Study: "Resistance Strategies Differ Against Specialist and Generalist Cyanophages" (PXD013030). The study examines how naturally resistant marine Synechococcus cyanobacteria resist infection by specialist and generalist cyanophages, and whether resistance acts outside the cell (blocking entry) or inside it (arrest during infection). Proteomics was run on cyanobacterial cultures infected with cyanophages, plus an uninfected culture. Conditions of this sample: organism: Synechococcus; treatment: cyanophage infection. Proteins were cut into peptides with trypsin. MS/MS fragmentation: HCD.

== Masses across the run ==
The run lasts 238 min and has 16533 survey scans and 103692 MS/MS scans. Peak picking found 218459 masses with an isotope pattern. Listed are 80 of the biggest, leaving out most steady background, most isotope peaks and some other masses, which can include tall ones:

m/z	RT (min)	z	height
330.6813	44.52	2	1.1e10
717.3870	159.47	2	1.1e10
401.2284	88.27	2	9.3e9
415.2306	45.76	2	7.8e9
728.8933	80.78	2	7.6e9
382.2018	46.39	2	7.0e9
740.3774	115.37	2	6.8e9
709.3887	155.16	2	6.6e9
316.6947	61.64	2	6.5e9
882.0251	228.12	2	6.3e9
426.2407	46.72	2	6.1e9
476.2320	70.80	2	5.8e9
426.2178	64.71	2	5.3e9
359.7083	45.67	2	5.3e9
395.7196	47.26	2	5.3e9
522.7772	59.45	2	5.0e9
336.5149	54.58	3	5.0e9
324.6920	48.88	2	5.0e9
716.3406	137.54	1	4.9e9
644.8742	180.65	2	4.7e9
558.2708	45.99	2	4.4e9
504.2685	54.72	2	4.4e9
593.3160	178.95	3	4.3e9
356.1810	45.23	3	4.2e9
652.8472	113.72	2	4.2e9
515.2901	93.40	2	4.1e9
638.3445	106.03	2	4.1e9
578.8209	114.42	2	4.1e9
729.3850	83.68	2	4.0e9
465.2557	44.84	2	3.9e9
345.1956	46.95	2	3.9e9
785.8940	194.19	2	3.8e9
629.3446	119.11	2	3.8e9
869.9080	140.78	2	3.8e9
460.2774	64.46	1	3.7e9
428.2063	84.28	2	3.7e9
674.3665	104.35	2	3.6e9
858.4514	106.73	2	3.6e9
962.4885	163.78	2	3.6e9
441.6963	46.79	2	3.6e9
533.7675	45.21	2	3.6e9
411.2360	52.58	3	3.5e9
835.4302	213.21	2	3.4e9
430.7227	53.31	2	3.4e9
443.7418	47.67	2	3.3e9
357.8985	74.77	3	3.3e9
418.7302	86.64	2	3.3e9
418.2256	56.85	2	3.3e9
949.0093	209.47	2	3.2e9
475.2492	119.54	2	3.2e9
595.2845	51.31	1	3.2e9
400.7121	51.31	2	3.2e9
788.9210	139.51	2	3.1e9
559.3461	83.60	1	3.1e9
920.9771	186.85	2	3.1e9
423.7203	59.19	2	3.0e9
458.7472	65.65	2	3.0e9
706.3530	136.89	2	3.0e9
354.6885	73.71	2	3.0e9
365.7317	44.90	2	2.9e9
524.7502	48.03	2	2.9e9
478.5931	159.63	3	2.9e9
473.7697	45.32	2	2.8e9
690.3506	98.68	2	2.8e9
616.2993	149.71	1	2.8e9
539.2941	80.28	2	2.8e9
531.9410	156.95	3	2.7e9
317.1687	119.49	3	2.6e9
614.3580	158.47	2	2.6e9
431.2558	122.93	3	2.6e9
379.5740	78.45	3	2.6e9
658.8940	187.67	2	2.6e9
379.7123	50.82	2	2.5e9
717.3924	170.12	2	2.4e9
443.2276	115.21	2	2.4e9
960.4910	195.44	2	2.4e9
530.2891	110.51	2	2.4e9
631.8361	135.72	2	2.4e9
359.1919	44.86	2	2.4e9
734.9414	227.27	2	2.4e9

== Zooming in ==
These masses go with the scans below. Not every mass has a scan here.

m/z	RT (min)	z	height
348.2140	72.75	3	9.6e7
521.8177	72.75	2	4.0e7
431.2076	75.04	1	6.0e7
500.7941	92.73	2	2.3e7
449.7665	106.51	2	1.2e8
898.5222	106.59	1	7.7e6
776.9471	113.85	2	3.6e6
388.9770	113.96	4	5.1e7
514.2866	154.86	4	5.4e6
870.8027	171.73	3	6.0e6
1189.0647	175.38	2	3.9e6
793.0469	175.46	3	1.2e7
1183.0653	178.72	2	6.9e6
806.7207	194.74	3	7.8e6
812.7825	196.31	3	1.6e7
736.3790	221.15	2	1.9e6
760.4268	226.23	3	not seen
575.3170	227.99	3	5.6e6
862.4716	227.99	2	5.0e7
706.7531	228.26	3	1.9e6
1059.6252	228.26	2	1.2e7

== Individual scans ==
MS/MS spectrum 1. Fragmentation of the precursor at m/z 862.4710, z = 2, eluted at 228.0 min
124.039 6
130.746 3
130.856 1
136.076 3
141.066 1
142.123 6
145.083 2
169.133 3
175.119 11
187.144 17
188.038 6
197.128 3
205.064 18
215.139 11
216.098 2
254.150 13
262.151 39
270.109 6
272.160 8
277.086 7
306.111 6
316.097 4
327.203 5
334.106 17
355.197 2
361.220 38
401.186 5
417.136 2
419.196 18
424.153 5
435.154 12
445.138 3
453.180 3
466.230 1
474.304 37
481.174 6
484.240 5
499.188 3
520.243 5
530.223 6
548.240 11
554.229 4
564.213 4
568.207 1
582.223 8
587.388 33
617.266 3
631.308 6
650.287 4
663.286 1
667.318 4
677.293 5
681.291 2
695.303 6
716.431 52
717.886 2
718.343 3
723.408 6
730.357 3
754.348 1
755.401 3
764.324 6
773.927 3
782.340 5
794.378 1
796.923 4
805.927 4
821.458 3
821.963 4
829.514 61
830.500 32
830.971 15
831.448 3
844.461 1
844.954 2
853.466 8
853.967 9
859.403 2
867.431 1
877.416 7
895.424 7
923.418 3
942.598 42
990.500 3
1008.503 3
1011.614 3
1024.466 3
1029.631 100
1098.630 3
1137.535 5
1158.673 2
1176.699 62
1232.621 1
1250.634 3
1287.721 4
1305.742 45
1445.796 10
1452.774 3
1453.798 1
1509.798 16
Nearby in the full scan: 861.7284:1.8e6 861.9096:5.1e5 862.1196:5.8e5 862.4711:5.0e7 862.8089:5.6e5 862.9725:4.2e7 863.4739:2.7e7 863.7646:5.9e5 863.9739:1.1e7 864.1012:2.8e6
Proposed peptide: LTGM[+15.9949]EFSLLELLVSR (firm)
What each peak is:
m/z 175.119: y1
m/z 262.151: y2
m/z 361.220: y3
m/z 474.304: y4
m/z 587.388: y5
m/z 716.431: y6
m/z 829.514: y7
m/z 942.598: y8
m/z 1029.631: y9
m/z 1176.699: y10
m/z 1305.742: y11
m/z 1452.774: y12
m/z 1509.798: y13
m/z 755.401: y13^2
m/z 805.927: y14^2
m/z 215.139: b2
m/z 272.160: b3
m/z 419.196: b4
m/z 548.240: b5
m/z 695.303: b6
m/z 782.340: b7
m/z 895.424: b8
m/z 1008.503: b9
m/z 1250.634: b11
m/z 1011.614: y9-H2O
m/z 1287.721: y11-H2O
m/z 717.886: y12-H2O^2
m/z 1445.796: y13-CH4SO
m/z 723.408: y13-CH4SO^2
m/z 773.927: y14-CH4SO^2
m/z 796.923: y14-H2O^2
m/z 197.128: b2-H2O
m/z 254.150: b3-H2O
m/z 355.197: b4-CH4SO
m/z 401.186: b4-H2O
m/z 484.240: b5-CH4SO
m/z 530.223: b5-H2O
m/z 631.308: b6-CH4SO
m/z 677.293: b6-H2O
m/z 718.343: b7-CH4SO
m/z 764.324: b7-H2O
m/z 877.416: b8-H2O
m/z 990.500: b9-H2O
m/z 1232.621: b11-H2O
m/z 187.144: a2
m/z 520.243: a5
m/z 754.348: a7
m/z 867.431: a8
m/z 853.466: parent-H2O^2
m/z 205.064: GM[+15.9949] internal
m/z 277.086: M[+15.9949]E internal
m/z 306.111: TGM[+15.9949] internal
m/z 316.097: GM[+15.9949]E-H2O internal
m/z 334.106: GM[+15.9949]E internal
m/z 424.153: M[+15.9949]EF internal
m/z 435.154: TGM[+15.9949]E internal
m/z 481.174: GM[+15.9949]EF internal
m/z 853.967: parent-H2O^2 13C

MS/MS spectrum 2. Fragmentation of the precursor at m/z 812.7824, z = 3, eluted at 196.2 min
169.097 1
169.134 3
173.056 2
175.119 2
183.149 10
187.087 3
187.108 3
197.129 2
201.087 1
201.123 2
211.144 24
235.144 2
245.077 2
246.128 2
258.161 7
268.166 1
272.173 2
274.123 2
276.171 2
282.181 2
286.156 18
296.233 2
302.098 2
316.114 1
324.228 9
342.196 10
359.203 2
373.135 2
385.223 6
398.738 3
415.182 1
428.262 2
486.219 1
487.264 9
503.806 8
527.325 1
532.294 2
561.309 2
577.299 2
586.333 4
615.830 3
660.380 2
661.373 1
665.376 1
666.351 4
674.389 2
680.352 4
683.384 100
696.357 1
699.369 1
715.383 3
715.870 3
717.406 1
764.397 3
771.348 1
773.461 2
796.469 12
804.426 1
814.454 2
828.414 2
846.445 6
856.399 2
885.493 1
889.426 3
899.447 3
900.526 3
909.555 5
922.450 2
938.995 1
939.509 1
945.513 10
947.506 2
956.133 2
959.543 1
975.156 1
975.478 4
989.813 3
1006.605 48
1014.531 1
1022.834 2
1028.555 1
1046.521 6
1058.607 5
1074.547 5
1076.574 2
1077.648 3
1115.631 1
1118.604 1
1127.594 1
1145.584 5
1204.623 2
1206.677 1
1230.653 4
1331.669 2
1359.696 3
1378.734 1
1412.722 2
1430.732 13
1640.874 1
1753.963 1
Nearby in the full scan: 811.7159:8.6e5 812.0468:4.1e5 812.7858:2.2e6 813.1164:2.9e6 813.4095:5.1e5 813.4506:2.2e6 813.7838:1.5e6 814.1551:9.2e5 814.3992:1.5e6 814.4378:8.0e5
Proposed peptide: VWVFKGEVLGDEAPLIPVGASPR (firm)
What each peak is:
m/z 175.119: y1
m/z 272.173: y2
m/z 359.203: y3
m/z 487.264: y5
m/z 586.333: y6
m/z 683.384: y7
m/z 342.196: y7^2
m/z 796.469: y8
m/z 398.738: y8^2
m/z 909.555: y9
m/z 1006.605: y10
m/z 503.806: y10^2
m/z 1077.648: y11
m/z 1206.677: y12
m/z 1378.734: y14
m/z 286.156: b2
m/z 385.223: b3
m/z 532.294: b4
m/z 660.380: b5
m/z 717.406: b6
m/z 846.445: b7
m/z 945.513: b8
m/z 1058.607: b9
m/z 1115.631: b10
m/z 1230.653: b11
m/z 615.830: b11^2
m/z 1359.696: b12
m/z 680.352: b12^2
m/z 1430.732: b13
m/z 715.870: b13^2
m/z 764.397: b14^2
m/z 1640.874: b15
m/z 1753.963: b16
m/z 665.376: y7-H2O
m/z 666.351: y7-NH3
m/z 1412.722: b13-H2O
m/z 258.161: a2
m/z 169.097: AP internal
m/z 169.134: PV-CO internal
m/z 173.056: GD internal
m/z 183.149: PL-CO internal
m/z 197.129: PV internal
m/z 201.087: EA internal
m/z 211.144: PL internal
m/z 245.077: DE internal
m/z 276.171: FK internal
m/z 282.181: APL internal
m/z 302.098: GDE internal
m/z 316.114: DEA internal
m/z 324.228: PLI internal
m/z 373.135: GDEA internal
m/z 415.182: LGDE internal

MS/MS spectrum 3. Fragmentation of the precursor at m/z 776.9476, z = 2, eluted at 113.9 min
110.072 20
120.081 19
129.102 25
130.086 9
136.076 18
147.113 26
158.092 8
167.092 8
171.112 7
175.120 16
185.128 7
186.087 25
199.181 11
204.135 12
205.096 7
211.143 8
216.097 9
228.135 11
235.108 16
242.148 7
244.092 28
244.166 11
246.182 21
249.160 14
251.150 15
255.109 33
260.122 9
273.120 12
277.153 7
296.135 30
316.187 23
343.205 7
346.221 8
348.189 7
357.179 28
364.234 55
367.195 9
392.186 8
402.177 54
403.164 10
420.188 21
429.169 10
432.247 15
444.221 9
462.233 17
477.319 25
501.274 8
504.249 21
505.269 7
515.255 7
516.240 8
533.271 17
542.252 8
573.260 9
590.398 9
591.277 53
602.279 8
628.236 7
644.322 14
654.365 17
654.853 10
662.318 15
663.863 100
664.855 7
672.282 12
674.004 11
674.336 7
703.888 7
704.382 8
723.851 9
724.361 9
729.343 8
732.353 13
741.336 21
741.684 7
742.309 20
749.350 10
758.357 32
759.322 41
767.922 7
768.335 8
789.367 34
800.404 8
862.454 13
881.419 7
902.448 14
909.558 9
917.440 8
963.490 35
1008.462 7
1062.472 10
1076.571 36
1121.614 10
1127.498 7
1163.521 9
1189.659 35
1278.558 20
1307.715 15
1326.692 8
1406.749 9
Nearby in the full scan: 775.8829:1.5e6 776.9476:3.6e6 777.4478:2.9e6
Proposed peptide: LIHLIYRPDGEVK (firm)
What each peak is:
m/z 147.113: y1
m/z 246.182: y2
m/z 432.247: y4
m/z 644.322: y6
m/z 963.490: y8
m/z 1076.571: y9
m/z 1189.659: y10
m/z 663.863: y11^2
m/z 364.234: b3
m/z 477.319: b4
m/z 590.398: b5
m/z 909.558: b7
m/z 1307.715: b11
m/z 654.365: b11^2
m/z 703.888: b12^2
m/z 129.102: y1-H2O
m/z 130.086: y1-NH3
m/z 654.853: y11-H2O^2
m/z 346.221: b3-H2O
m/z 199.181: a2
m/z 110.072: immonium H
m/z 136.076: immonium Y

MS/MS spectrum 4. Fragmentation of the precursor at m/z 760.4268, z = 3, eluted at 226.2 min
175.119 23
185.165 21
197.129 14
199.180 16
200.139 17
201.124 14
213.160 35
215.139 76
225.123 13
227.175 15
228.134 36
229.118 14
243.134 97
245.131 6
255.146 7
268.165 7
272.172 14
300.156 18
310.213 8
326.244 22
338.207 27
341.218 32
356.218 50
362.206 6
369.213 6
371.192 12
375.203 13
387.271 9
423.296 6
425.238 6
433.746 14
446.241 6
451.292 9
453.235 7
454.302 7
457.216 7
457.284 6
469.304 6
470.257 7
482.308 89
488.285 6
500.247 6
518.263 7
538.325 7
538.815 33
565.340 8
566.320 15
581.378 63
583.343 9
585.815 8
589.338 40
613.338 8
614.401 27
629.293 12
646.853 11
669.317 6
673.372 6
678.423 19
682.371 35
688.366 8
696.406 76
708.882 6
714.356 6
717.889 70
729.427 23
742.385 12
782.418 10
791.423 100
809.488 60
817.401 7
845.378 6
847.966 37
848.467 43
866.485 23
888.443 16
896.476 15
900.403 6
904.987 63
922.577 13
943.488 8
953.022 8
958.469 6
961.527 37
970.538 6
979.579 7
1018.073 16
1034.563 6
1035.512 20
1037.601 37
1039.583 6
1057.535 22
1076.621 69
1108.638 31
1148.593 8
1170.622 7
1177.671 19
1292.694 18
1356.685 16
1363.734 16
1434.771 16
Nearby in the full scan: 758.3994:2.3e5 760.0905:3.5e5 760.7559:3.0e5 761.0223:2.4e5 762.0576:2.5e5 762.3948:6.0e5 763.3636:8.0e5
Proposed peptide: ELLLNLFAADTPLHDGAVLVR picked at isotope +2 (firm)
What each peak is:
m/z 175.119: y1
m/z 387.271: y3
m/z 614.401: y6
m/z 729.427: y7
m/z 866.485: y8
m/z 433.746: y8^2
m/z 1076.621: y10
m/z 538.815: y10^2
m/z 1177.671: y11
m/z 589.338: y11^2
m/z 1292.694: y12
m/z 646.853: y12^2
m/z 1363.734: y13
m/z 682.371: y13^2
m/z 1434.771: y14
m/z 717.889: y14^2
m/z 791.423: y15^2
m/z 847.966: y16^2
m/z 904.987: y17^2
m/z 961.527: y18^2
m/z 1018.073: y19^2
m/z 243.134: b2
m/z 356.218: b3
m/z 469.304: b4
m/z 583.343: b5
m/z 896.476: b17^2
m/z 848.467: y8-H2O
m/z 425.238: y8-NH3^2
m/z 673.372: y13-H2O^2
m/z 708.882: y14-H2O^2
m/z 782.418: y15-H2O^2
m/z 953.022: y18-NH3^2
m/z 225.123: b2-H2O
m/z 338.207: b3-H2O
m/z 451.292: b4-H2O
m/z 565.340: b5-H2O
m/z 566.320: b5-NH3
m/z 678.423: b6-H2O
m/z 215.139: a2
m/z 185.165: VL-CO internal
m/z 199.180: LL-CO internal
m/z 200.139: LN-CO internal
m/z 213.160: VL internal
m/z 227.175: LL internal
m/z 228.134: LN internal
m/z 341.218: LLN internal
m/z 375.203: NLF internal
m/z 446.241: NLFA internal
m/z 454.302: LLLN internal
m/z 488.285: LNLF internal

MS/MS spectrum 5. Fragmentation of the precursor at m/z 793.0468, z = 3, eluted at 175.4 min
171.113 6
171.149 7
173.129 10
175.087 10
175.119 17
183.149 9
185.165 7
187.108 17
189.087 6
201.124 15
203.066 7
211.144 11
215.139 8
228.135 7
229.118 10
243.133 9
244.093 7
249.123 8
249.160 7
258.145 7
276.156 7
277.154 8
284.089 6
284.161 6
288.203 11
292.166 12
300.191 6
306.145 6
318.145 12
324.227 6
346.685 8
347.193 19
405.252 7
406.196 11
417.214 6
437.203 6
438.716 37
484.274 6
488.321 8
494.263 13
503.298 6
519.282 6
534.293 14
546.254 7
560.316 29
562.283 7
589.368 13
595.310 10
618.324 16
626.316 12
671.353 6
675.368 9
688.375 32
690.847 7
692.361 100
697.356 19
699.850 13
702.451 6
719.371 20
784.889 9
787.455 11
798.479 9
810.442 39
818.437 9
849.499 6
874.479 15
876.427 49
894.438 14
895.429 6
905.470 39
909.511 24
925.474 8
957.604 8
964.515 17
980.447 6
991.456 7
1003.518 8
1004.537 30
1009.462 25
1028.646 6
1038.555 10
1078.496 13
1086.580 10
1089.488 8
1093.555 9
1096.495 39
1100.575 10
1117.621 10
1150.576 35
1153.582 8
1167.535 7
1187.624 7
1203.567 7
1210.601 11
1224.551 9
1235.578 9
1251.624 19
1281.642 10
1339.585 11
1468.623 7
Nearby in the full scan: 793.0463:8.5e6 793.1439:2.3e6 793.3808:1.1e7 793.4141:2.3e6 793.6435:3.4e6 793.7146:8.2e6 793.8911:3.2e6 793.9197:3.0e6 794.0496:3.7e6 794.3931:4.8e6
Proposed peptide: YKIEYIVEDGASDW[+15.9949]PTFAEK (good)
What each peak is:
m/z 276.156: y2
m/z 347.193: y3
m/z 494.263: y4
m/z 595.310: y5
m/z 692.361: y6
m/z 346.685: y6^2
m/z 894.438: y7
m/z 1009.462: y8
m/z 1096.495: y9
m/z 1167.535: y10
m/z 1224.551: y11
m/z 1339.585: y12
m/z 1468.623: y13
m/z 292.166: b2
m/z 405.252: b3
m/z 534.293: b4
m/z 697.356: b5
m/z 810.442: b6
m/z 909.511: b7
m/z 1038.555: b8
m/z 1153.582: b9
m/z 1210.601: b10
m/z 1281.642: b11
m/z 258.145: y2-H2O
m/z 876.427: y7-H2O
m/z 438.716: y7-H2O^2
m/z 991.456: y8-H2O
m/z 1078.496: y9-H2O
m/z 201.124: VE-CO internal
m/z 203.066: SD internal
m/z 215.139: IE-CO internal
m/z 229.118: VE internal
m/z 243.133: IE internal
m/z 244.093: DGA internal
m/z 249.123: TF internal
m/z 249.160: YI-CO internal
m/z 277.154: YI internal
m/z 406.196: IEY internal
m/z 417.214: PTFA internal
m/z 519.282: IEYI internal
m/z 546.254: PTFAE internal

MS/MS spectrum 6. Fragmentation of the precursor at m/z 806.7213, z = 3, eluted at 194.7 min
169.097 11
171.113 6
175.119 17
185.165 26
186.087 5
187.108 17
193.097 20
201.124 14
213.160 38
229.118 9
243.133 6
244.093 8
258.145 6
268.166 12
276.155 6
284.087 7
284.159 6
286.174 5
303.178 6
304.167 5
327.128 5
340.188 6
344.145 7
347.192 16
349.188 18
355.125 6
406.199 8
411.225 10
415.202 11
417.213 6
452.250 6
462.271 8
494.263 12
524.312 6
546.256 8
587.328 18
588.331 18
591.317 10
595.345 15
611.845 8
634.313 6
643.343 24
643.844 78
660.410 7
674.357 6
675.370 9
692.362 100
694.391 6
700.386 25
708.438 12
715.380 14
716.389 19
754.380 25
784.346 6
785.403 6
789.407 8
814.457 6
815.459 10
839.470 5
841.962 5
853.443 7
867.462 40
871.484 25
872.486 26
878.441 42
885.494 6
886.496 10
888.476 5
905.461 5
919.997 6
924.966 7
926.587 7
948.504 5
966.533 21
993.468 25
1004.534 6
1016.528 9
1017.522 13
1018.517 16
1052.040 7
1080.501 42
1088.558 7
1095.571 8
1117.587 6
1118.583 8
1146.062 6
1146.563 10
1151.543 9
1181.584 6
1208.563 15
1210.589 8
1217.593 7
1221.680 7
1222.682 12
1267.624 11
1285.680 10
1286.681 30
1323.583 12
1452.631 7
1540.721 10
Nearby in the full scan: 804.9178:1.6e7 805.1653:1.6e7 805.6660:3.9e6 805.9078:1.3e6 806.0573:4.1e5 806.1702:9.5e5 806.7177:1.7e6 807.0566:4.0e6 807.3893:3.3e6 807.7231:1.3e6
Proposed peptide: YK[+57.0215]IEYIVEDGASDWPTFAEK (tentative); [+57.0215]-YKIEYIVEDGASDWPTFAEK (speculative)
What each peak is, assuming the first:
m/z 276.155: y2
m/z 347.192: y3
m/z 494.263: y4
m/z 692.362: y6
m/z 878.441: y7
m/z 993.468: y8
m/z 1080.501: y9
m/z 1151.543: y10
m/z 1208.563: y11
m/z 1323.583: y12
m/z 1452.631: y13
m/z 349.188: b2
m/z 462.271: b3
m/z 591.317: b4
m/z 754.380: b5
m/z 867.462: b6
m/z 966.533: b7
m/z 1095.571: b8
m/z 1210.589: b9
m/z 1267.624: b10
m/z 634.313: b10^2
m/z 1540.721: b13
m/z 258.145: y2-H2O
m/z 674.357: y6-H2O
m/z 839.470: a6
m/z 244.093: DGA internal
m/z 344.145: VED internal
m/z 406.199: IEY internal
m/z 417.213: PTFA internal
m/z 546.256: PTFAE internal

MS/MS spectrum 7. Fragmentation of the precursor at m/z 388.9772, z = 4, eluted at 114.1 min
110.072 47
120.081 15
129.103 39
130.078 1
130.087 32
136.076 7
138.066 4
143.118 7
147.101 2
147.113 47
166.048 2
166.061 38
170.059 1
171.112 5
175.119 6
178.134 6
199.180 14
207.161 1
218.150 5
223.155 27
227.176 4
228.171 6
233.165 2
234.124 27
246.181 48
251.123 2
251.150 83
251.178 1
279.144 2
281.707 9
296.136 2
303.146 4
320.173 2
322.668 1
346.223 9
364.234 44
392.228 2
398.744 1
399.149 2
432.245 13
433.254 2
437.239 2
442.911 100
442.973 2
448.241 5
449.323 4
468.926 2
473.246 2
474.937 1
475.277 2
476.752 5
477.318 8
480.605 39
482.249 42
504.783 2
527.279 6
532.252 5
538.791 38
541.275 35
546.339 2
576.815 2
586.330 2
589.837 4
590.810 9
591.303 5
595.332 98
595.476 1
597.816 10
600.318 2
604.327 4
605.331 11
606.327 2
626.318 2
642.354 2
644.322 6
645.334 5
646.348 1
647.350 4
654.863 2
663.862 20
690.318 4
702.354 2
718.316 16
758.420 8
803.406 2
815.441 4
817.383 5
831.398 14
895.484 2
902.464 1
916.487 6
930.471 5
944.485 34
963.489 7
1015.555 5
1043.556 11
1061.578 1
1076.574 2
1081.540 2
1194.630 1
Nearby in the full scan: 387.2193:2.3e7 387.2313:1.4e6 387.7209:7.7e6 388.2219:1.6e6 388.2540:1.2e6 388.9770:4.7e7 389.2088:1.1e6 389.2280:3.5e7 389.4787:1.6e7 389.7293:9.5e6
The same neutral mass as scan 3, in a different charge state and at about the same time. Recurring here: scan 3's b4, y1, y2, y4, y6, y8, y9 and y11^2.
Proposed peptide: LIHLIYRPDGEVK (firm)
What each peak is:
m/z 147.113: y1
m/z 246.181: y2
m/z 432.245: y4
m/z 644.322: y6
m/z 322.668: y6^2
m/z 963.489: y8
m/z 482.249: y8^2
m/z 1076.574: y9
m/z 538.791: y9^2
m/z 595.332: y10^2
m/z 663.862: y11^2
m/z 442.911: y11^3
m/z 480.605: y12^3
m/z 227.176: b2
m/z 364.234: b3
m/z 477.318: b4
m/z 589.837: b10^2
m/z 129.103: y1-H2O
m/z 130.087: y1-NH3
m/z 228.171: y2-H2O
m/z 626.318: y6-H2O
m/z 473.246: y8-H2O^2
m/z 586.330: y10-H2O^2
m/z 654.863: y11-H2O^2
m/z 346.223: b3-H2O
m/z 199.180: a2
m/z 449.323: a4
m/z 223.155: IH-CO internal
m/z 251.150: IH internal
m/z 320.173: YR internal
m/z 399.149: PDGE internal
m/z 433.254: IYR internal
m/z 532.252: YRPD internal
m/z 546.339: LIYR internal
m/z 110.072: immonium H
m/z 136.076: immonium Y

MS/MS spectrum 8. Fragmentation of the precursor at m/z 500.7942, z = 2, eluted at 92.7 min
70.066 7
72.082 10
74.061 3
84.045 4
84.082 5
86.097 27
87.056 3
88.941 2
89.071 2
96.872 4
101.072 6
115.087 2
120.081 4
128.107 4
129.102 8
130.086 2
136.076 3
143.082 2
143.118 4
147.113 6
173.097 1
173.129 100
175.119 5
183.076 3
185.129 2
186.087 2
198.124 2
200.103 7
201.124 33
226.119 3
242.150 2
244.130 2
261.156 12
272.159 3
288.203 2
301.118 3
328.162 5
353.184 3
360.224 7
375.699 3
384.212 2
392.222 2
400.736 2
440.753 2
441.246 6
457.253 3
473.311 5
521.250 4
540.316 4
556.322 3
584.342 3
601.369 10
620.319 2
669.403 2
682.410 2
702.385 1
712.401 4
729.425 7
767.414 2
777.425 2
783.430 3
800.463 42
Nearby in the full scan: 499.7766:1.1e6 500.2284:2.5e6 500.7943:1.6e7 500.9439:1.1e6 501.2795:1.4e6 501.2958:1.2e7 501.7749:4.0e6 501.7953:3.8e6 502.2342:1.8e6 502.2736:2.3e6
Proposed peptide: SIAQQLVNK (firm)
What each peak is:
m/z 147.113: y1
m/z 261.156: y2
m/z 360.224: y3
m/z 473.311: y4
m/z 601.369: y5
m/z 729.425: y6
m/z 800.463: y7
m/z 400.736: y7^2
m/z 201.124: b2
m/z 272.159: b3
m/z 129.102: y1-H2O
m/z 130.086: y1-NH3
m/z 244.130: y2-NH3
m/z 584.342: y5-NH3
m/z 712.401: y6-NH3
m/z 783.430: y7-NH3
m/z 392.222: y7-NH3^2
m/z 173.129: a2
m/z 185.129: IA internal
m/z 200.103: AQ internal
m/z 242.150: QL internal
m/z 328.162: AQQ internal
m/z 441.246: IAQQ internal
m/z 72.082: immonium V
m/z 84.045: immonium Q-NH3
m/z 84.082: immonium K-NH3
m/z 86.097: immonium L/I
m/z 87.056: immonium N
m/z 101.072: immonium Q

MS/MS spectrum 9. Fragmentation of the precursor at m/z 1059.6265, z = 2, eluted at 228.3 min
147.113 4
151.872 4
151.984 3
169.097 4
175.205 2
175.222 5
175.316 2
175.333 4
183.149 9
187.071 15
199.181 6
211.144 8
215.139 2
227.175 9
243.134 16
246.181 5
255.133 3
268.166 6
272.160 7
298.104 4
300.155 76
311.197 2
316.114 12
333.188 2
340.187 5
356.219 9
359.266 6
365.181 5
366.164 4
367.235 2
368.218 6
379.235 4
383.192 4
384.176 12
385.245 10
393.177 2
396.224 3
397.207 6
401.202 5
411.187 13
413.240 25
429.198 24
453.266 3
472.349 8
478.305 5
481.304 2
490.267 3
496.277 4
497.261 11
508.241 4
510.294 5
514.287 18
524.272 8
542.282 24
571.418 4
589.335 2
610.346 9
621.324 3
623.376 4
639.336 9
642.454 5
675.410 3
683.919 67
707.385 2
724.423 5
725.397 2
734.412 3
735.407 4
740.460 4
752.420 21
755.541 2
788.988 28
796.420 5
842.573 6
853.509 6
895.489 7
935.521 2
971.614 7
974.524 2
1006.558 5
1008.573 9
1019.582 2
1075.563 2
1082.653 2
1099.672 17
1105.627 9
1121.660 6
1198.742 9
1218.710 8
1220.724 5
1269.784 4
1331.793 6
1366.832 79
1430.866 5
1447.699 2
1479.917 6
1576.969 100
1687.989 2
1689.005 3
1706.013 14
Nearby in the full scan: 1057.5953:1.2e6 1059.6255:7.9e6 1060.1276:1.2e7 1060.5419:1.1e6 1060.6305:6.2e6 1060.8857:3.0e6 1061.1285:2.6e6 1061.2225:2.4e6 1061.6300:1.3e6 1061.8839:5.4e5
Proposed peptide: GELLEPLPAVQESLAVLLVK (firm)
What each peak is:
m/z 147.113: y1
m/z 246.181: y2
m/z 359.266: y3
m/z 472.349: y4
m/z 571.418: y5
m/z 642.454: y6
m/z 755.541: y7
m/z 842.573: y8
m/z 971.614: y9
m/z 1099.672: y10
m/z 1198.742: y11
m/z 1269.784: y12
m/z 1366.832: y13
m/z 683.919: y13^2
m/z 1479.917: y14
m/z 740.460: y14^2
m/z 1576.969: y15
m/z 788.988: y15^2
m/z 1706.013: y16
m/z 853.509: y16^2
m/z 187.071: b2
m/z 300.155: b3
m/z 413.240: b4
m/z 542.282: b5
m/z 639.336: b6
m/z 752.420: b7
m/z 1019.582: b10
m/z 1082.653: y10-NH3
m/z 675.410: y13-NH3^2
m/z 1687.989: y16-H2O
m/z 524.272: b5-H2O
m/z 621.324: b6-H2O
m/z 734.412: b7-H2O
m/z 272.160: a3
m/z 385.245: a4
m/z 514.287: a5
m/z 724.423: a7
m/z 169.097: PA internal
m/z 183.149: PL-CO internal
m/z 199.181: LL-CO internal
m/z 211.144: PL internal
m/z 215.139: EL-CO internal
m/z 227.175: LL internal
m/z 243.134: EL internal
m/z 268.166: PAV internal
m/z 340.187: LEP internal
m/z 356.219: ELL internal
m/z 379.235: PLPA internal
m/z 396.224: PAVQ internal
m/z 401.202: ESLA internal
m/z 478.305: PLPAV internal
m/z 1689.005: y16-H2O 13C

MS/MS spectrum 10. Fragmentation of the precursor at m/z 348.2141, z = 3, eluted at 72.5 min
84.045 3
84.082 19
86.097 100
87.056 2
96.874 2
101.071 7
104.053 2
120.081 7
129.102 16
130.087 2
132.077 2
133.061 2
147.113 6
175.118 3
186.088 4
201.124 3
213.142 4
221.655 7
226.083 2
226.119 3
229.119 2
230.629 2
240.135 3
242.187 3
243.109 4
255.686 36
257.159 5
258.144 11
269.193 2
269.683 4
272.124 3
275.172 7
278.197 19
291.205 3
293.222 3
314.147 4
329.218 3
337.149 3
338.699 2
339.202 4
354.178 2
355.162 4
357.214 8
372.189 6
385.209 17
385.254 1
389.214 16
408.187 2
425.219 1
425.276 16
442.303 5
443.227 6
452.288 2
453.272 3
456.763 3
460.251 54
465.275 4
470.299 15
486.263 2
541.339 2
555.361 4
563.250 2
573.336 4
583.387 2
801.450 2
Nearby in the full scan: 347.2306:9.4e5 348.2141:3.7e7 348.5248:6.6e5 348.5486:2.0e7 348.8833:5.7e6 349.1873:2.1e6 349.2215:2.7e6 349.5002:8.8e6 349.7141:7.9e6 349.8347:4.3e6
Proposed peptide: LKDLLANQK (firm)
What each peak is:
m/z 147.113: y1
m/z 275.172: y2
m/z 389.214: y3
m/z 460.251: y4
m/z 230.629: y4^2
m/z 573.336: y5
m/z 801.450: y7
m/z 465.275: y8^2
m/z 242.187: b2
m/z 357.214: b3
m/z 470.299: b4
m/z 583.387: b5
m/z 129.102: y1-H2O
m/z 130.087: y1-NH3
m/z 257.159: y2-H2O
m/z 258.144: y2-NH3
m/z 372.189: y3-NH3
m/z 443.227: y4-NH3
m/z 456.763: y8-NH3^2
m/z 339.202: b3-H2O
m/z 452.288: b4-H2O
m/z 453.272: b4-NH3
m/z 329.218: a3
m/z 442.303: a4
m/z 186.088: AN internal
m/z 201.124: DL-CO internal
m/z 229.119: DL internal
m/z 243.109: NQ internal
m/z 314.147: ANQ internal
m/z 84.045: immonium Q-NH3
m/z 84.082: immonium K-NH3
m/z 86.097: immonium L/I
m/z 87.056: immonium N
m/z 101.071: immonium Q

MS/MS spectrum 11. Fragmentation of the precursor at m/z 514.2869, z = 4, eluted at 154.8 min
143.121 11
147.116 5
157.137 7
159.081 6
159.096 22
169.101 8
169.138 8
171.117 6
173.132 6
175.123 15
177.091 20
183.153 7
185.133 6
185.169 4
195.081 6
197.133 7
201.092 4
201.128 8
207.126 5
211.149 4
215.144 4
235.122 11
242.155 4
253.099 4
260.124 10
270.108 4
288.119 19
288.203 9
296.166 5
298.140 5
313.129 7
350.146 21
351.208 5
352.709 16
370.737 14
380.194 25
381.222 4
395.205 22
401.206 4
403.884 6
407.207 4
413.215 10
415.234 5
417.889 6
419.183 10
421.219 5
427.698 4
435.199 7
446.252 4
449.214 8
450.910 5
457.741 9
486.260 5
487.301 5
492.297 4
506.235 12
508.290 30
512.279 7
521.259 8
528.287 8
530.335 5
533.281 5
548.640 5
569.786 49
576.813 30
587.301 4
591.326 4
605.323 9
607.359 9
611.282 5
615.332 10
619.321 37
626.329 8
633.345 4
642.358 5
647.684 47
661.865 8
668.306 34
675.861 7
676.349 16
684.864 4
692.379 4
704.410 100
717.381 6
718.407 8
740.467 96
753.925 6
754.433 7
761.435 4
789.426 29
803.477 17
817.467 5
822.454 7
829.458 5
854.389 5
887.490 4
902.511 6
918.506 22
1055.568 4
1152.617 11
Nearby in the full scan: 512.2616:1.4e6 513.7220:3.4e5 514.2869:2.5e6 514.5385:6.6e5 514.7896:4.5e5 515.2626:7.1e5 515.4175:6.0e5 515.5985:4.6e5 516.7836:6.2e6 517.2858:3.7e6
Proposed peptide: IPAEHAIGIPHDVPVLGYR (firm)
What each peak is:
m/z 395.205: y3
m/z 508.290: y4
m/z 607.359: y5
m/z 704.410: y6
m/z 352.709: y6^2
m/z 803.477: y7
m/z 918.506: y8
m/z 1055.568: y9
m/z 528.287: y9^2
m/z 1152.617: y10
m/z 576.813: y10^2
m/z 661.865: y12^2
m/z 718.407: y13^2
m/z 753.925: y14^2
m/z 822.454: y15^2
m/z 548.640: y15^3
m/z 615.332: y17^3
m/z 647.684: y18^3
m/z 619.321: b6
m/z 789.426: b8
m/z 902.511: b9
m/z 626.329: b12^2
m/z 417.889: b12^3
m/z 675.861: b13^2
m/z 450.910: b13^3
m/z 591.326: a6
m/z 761.435: a8
m/z 298.140: PAE internal
m/z 350.146: PHD internal
m/z 435.199: PAEH internal
m/z 449.214: PHDV internal
m/z 506.235: PAEHA internal
m/z 754.433: y14^2 13C

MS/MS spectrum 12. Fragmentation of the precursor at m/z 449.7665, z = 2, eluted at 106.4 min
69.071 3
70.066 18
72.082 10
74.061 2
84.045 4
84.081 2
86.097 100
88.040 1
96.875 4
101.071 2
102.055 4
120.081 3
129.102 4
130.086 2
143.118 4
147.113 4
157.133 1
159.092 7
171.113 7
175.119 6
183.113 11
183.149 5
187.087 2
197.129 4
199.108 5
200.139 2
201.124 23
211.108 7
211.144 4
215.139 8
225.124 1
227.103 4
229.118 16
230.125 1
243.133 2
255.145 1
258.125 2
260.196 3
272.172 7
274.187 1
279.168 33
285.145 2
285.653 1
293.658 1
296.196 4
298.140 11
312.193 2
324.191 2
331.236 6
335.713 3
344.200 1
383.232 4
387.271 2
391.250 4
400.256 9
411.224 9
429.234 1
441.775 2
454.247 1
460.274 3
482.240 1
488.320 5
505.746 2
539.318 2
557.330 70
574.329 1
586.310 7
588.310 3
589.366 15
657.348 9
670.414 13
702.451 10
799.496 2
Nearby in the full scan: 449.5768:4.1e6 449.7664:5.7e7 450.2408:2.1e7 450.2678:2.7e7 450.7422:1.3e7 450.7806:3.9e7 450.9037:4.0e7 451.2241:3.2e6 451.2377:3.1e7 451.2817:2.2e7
Proposed peptide: EVIPEALK (firm)
What each peak is:
m/z 147.113: y1
m/z 260.196: y2
m/z 331.236: y3
m/z 460.274: y4
m/z 557.330: y5
m/z 279.168: y5^2
m/z 670.414: y6
m/z 335.713: y6^2
m/z 229.118: b2
m/z 129.102: y1-H2O
m/z 130.086: y1-NH3
m/z 539.318: y5-H2O
m/z 211.108: b2-H2O
m/z 324.191: b3-H2O
m/z 102.055: a1
m/z 201.124: a2
m/z 183.149: IP-CO internal
m/z 199.108: PE-CO internal
m/z 211.144: IP internal
m/z 227.103: PE internal
m/z 298.140: PEA internal
m/z 411.224: IPEA internal
m/z 70.066: immonium P
m/z 72.082: immonium V
m/z 84.045: immonium E-H2O
m/z 84.081: immonium K-NH3
m/z 86.097: immonium L/I

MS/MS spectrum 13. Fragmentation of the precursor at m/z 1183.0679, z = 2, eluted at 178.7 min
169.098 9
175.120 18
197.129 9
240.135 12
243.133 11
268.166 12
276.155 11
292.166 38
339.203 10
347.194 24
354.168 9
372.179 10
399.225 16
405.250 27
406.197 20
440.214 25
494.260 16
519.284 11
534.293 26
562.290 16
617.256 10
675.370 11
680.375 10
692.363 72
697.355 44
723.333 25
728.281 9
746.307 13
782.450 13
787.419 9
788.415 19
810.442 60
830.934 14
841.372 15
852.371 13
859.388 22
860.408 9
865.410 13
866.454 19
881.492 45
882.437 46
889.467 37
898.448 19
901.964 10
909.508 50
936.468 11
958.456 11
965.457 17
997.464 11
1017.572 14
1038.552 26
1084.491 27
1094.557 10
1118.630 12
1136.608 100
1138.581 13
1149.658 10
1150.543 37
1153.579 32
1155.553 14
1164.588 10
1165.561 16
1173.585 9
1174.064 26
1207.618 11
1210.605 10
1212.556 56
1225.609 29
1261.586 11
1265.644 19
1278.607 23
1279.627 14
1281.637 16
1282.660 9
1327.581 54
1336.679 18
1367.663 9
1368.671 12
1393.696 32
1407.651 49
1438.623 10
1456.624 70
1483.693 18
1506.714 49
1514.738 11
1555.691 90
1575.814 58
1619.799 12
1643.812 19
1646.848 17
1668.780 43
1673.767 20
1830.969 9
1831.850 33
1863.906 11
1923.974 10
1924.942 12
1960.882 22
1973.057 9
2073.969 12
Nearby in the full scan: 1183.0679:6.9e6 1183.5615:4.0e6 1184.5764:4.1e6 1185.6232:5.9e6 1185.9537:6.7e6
Relative to scan 5, the neutral mass is about 12.00 Da lighter. Shared peaks include scan 5's b8, b9, b10, b11, y2, y3, y4 and y6. Moved by the same mass: scan 5's y7 to 882.437, y8 to 997.464, y9 to 1084.491, y11 to 1212.556, y12 to 1327.581.
Proposed peptide: YKIEYIVEDGASDW[+3.9949]PTFAEK (good)
What each peak is:
m/z 276.155: y2
m/z 347.194: y3
m/z 494.260: y4
m/z 692.363: y6
m/z 882.437: y7
m/z 997.464: y8
m/z 1084.491: y9
m/z 1212.556: y11
m/z 1327.581: y12
m/z 1456.624: y13
m/z 1555.691: y14
m/z 1668.780: y15
m/z 1831.850: y16
m/z 1960.882: y17
m/z 2073.969: y18
m/z 292.166: b2
m/z 405.250: b3
m/z 534.293: b4
m/z 697.355: b5
m/z 810.442: b6
m/z 909.508: b7
m/z 1038.552: b8
m/z 1153.579: b9
m/z 1210.605: b10
m/z 1281.637: b11
m/z 1368.671: b12
m/z 1483.693: b13
m/z 1673.767: b14
m/z 865.410: y7-NH3
m/z 1438.623: y13-H2O
m/z 782.450: a6
m/z 1174.064: parent-H2O^2
m/z 243.133: IE internal
m/z 406.197: IEY internal
m/z 519.284: IEYI internal

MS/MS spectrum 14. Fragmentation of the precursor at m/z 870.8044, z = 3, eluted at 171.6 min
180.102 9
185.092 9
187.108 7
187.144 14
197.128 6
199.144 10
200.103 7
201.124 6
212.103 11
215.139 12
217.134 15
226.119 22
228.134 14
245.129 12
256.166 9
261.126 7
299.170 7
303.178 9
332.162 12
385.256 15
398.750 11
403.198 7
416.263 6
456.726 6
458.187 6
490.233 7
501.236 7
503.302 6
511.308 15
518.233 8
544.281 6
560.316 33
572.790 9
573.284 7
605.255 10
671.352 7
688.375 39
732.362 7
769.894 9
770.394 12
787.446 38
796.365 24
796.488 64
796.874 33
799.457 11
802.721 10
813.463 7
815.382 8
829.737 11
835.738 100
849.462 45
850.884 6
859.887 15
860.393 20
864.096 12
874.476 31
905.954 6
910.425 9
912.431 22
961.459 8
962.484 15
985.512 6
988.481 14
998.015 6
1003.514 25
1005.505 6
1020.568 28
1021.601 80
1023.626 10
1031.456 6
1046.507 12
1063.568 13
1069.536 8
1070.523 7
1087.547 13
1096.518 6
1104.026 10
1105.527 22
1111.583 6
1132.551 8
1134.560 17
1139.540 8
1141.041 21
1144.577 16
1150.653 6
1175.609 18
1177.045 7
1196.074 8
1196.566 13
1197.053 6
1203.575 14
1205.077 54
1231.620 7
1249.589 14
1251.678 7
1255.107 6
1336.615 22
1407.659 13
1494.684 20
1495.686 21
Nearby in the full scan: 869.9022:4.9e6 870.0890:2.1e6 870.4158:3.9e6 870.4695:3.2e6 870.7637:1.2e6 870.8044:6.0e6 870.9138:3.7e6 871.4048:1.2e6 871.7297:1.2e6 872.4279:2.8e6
Proposed peptide: LM[+15.9949]AGETLQQVGLTTEPQPPLQTIK picked at isotope +1 (good)
What each peak is:
m/z 796.488: y7
m/z 398.750: y7^2
m/z 1021.601: y9
m/z 511.308: y9^2
m/z 1150.653: y10
m/z 1251.678: y11
m/z 261.126: b2
m/z 332.162: b3
m/z 518.233: b5
m/z 732.362: b7
m/z 988.481: b9
m/z 1087.547: b10
m/z 1144.577: b11
m/z 197.128: b2-CH4SO
m/z 1069.536: b10-H2O
m/z 1070.523: b10-NH3
m/z 490.233: a5

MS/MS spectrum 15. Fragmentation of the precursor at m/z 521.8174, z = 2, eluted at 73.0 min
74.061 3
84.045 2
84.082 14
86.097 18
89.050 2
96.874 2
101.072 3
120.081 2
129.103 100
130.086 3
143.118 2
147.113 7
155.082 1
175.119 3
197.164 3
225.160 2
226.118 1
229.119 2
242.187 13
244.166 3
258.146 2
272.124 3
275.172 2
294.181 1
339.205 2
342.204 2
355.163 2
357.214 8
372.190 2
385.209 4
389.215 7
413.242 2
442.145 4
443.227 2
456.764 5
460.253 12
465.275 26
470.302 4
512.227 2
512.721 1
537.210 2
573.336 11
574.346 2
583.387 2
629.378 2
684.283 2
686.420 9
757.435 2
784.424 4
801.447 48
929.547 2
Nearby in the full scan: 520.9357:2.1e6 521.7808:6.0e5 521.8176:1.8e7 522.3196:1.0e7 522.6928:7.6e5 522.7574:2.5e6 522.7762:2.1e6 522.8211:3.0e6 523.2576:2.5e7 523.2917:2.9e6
The same neutral mass as scan 10, at another charge and at about the same time. The peaks in common include scan 10's b5, y1, y2, y3, y4, y5, y7 and y8^2.
Proposed peptide: LKDLLANQK (firm)
What each peak is:
m/z 147.113: y1
m/z 275.172: y2
m/z 389.215: y3
m/z 460.253: y4
m/z 573.336: y5
m/z 686.420: y6
m/z 801.447: y7
m/z 929.547: y8
m/z 465.275: y8^2
m/z 242.187: b2
m/z 357.214: b3
m/z 470.302: b4
m/z 583.387: b5
m/z 129.103: y1-H2O
m/z 130.086: y1-NH3
m/z 258.146: y2-NH3
m/z 372.190: y3-NH3
m/z 443.227: y4-NH3
m/z 784.424: y7-NH3
m/z 456.764: y8-NH3^2
m/z 225.160: b2-NH3
m/z 339.205: b3-H2O
m/z 229.119: DL internal
m/z 342.204: DLL internal
m/z 413.242: DLLA internal
m/z 84.045: immonium Q-NH3
m/z 84.082: immonium K-NH3
m/z 86.097: immonium L/I
m/z 101.072: immonium Q

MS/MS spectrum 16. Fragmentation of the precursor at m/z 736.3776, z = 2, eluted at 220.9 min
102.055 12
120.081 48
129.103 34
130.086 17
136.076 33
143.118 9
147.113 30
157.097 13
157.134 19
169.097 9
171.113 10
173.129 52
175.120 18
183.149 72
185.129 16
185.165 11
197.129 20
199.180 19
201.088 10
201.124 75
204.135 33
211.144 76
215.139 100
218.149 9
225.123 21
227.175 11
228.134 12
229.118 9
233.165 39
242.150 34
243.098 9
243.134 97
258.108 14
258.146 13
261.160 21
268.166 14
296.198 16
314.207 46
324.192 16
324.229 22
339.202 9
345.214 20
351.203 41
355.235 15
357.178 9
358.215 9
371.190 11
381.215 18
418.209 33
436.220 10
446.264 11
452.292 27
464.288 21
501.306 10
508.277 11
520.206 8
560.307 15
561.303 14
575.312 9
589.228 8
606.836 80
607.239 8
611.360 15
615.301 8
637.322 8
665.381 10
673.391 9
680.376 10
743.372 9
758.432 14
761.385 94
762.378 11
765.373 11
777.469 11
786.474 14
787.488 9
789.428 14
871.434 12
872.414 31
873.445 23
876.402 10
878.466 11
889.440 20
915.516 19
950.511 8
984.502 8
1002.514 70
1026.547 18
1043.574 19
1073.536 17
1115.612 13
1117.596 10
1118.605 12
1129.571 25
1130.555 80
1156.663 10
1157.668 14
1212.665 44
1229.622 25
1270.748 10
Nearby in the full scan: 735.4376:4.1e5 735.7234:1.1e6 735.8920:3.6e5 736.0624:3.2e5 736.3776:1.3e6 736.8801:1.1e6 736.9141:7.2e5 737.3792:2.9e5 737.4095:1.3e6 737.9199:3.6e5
Proposed peptide: ELVGAEN[+0.9840]FFLFGK (firm)
What each peak is:
m/z 147.113: y1
m/z 204.135: y2
m/z 351.203: y3
m/z 464.288: y4
m/z 611.360: y5
m/z 873.445: y7
m/z 1073.536: y9
m/z 1130.555: y10
m/z 1229.622: y11
m/z 243.134: b2
m/z 129.103: y1-H2O
m/z 130.086: y1-NH3
m/z 225.123: b2-H2O
m/z 324.192: b3-H2O
m/z 381.215: b4-H2O
m/z 102.055: a1
m/z 215.139: a2
m/z 314.207: a3
m/z 228.134: VGA internal
m/z 258.108: GAE internal
m/z 357.178: VGAE internal
m/z 120.081: immonium F

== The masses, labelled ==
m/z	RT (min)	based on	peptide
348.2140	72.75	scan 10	LKDLLANQK
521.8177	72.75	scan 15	LKDLLANQK
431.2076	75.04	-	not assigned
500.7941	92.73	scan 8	SIAQQLVNK
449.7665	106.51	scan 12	EVIPEALK
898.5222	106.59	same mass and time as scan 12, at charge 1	EVIPEALK
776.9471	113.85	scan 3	LIHLIYRPDGEVK
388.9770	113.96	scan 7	LIHLIYRPDGEVK
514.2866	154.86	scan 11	IPAEHAIGIPHDVPVLGYR
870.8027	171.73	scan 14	LM[+15.9949]AGETLQQVGLTTEPQPPLQTIK picked at isotope +1
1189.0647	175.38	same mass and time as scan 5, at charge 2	YKIEYIVEDGASDW[+15.9949]PTFAEK
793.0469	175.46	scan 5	YKIEYIVEDGASDW[+15.9949]PTFAEK
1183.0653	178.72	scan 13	YKIEYIVEDGASDW[+3.9949]PTFAEK
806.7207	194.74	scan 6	YK[+57.0215]IEYIVEDGASDWPTFAEK (only a guess)
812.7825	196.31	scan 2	VWVFKGEVLGDEAPLIPVGASPR
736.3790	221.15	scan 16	ELVGAEN[+0.9840]FFLFGK
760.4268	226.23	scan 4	ELLLNLFAADTPLHDGAVLVR picked at isotope +2
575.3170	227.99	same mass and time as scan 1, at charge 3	LTGM[+15.9949]EFSLLELLVSR
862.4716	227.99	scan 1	LTGM[+15.9949]EFSLLELLVSR
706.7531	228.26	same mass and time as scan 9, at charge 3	GELLEPLPAVQESLAVLLVK
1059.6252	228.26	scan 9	GELLEPLPAVQESLAVLLVK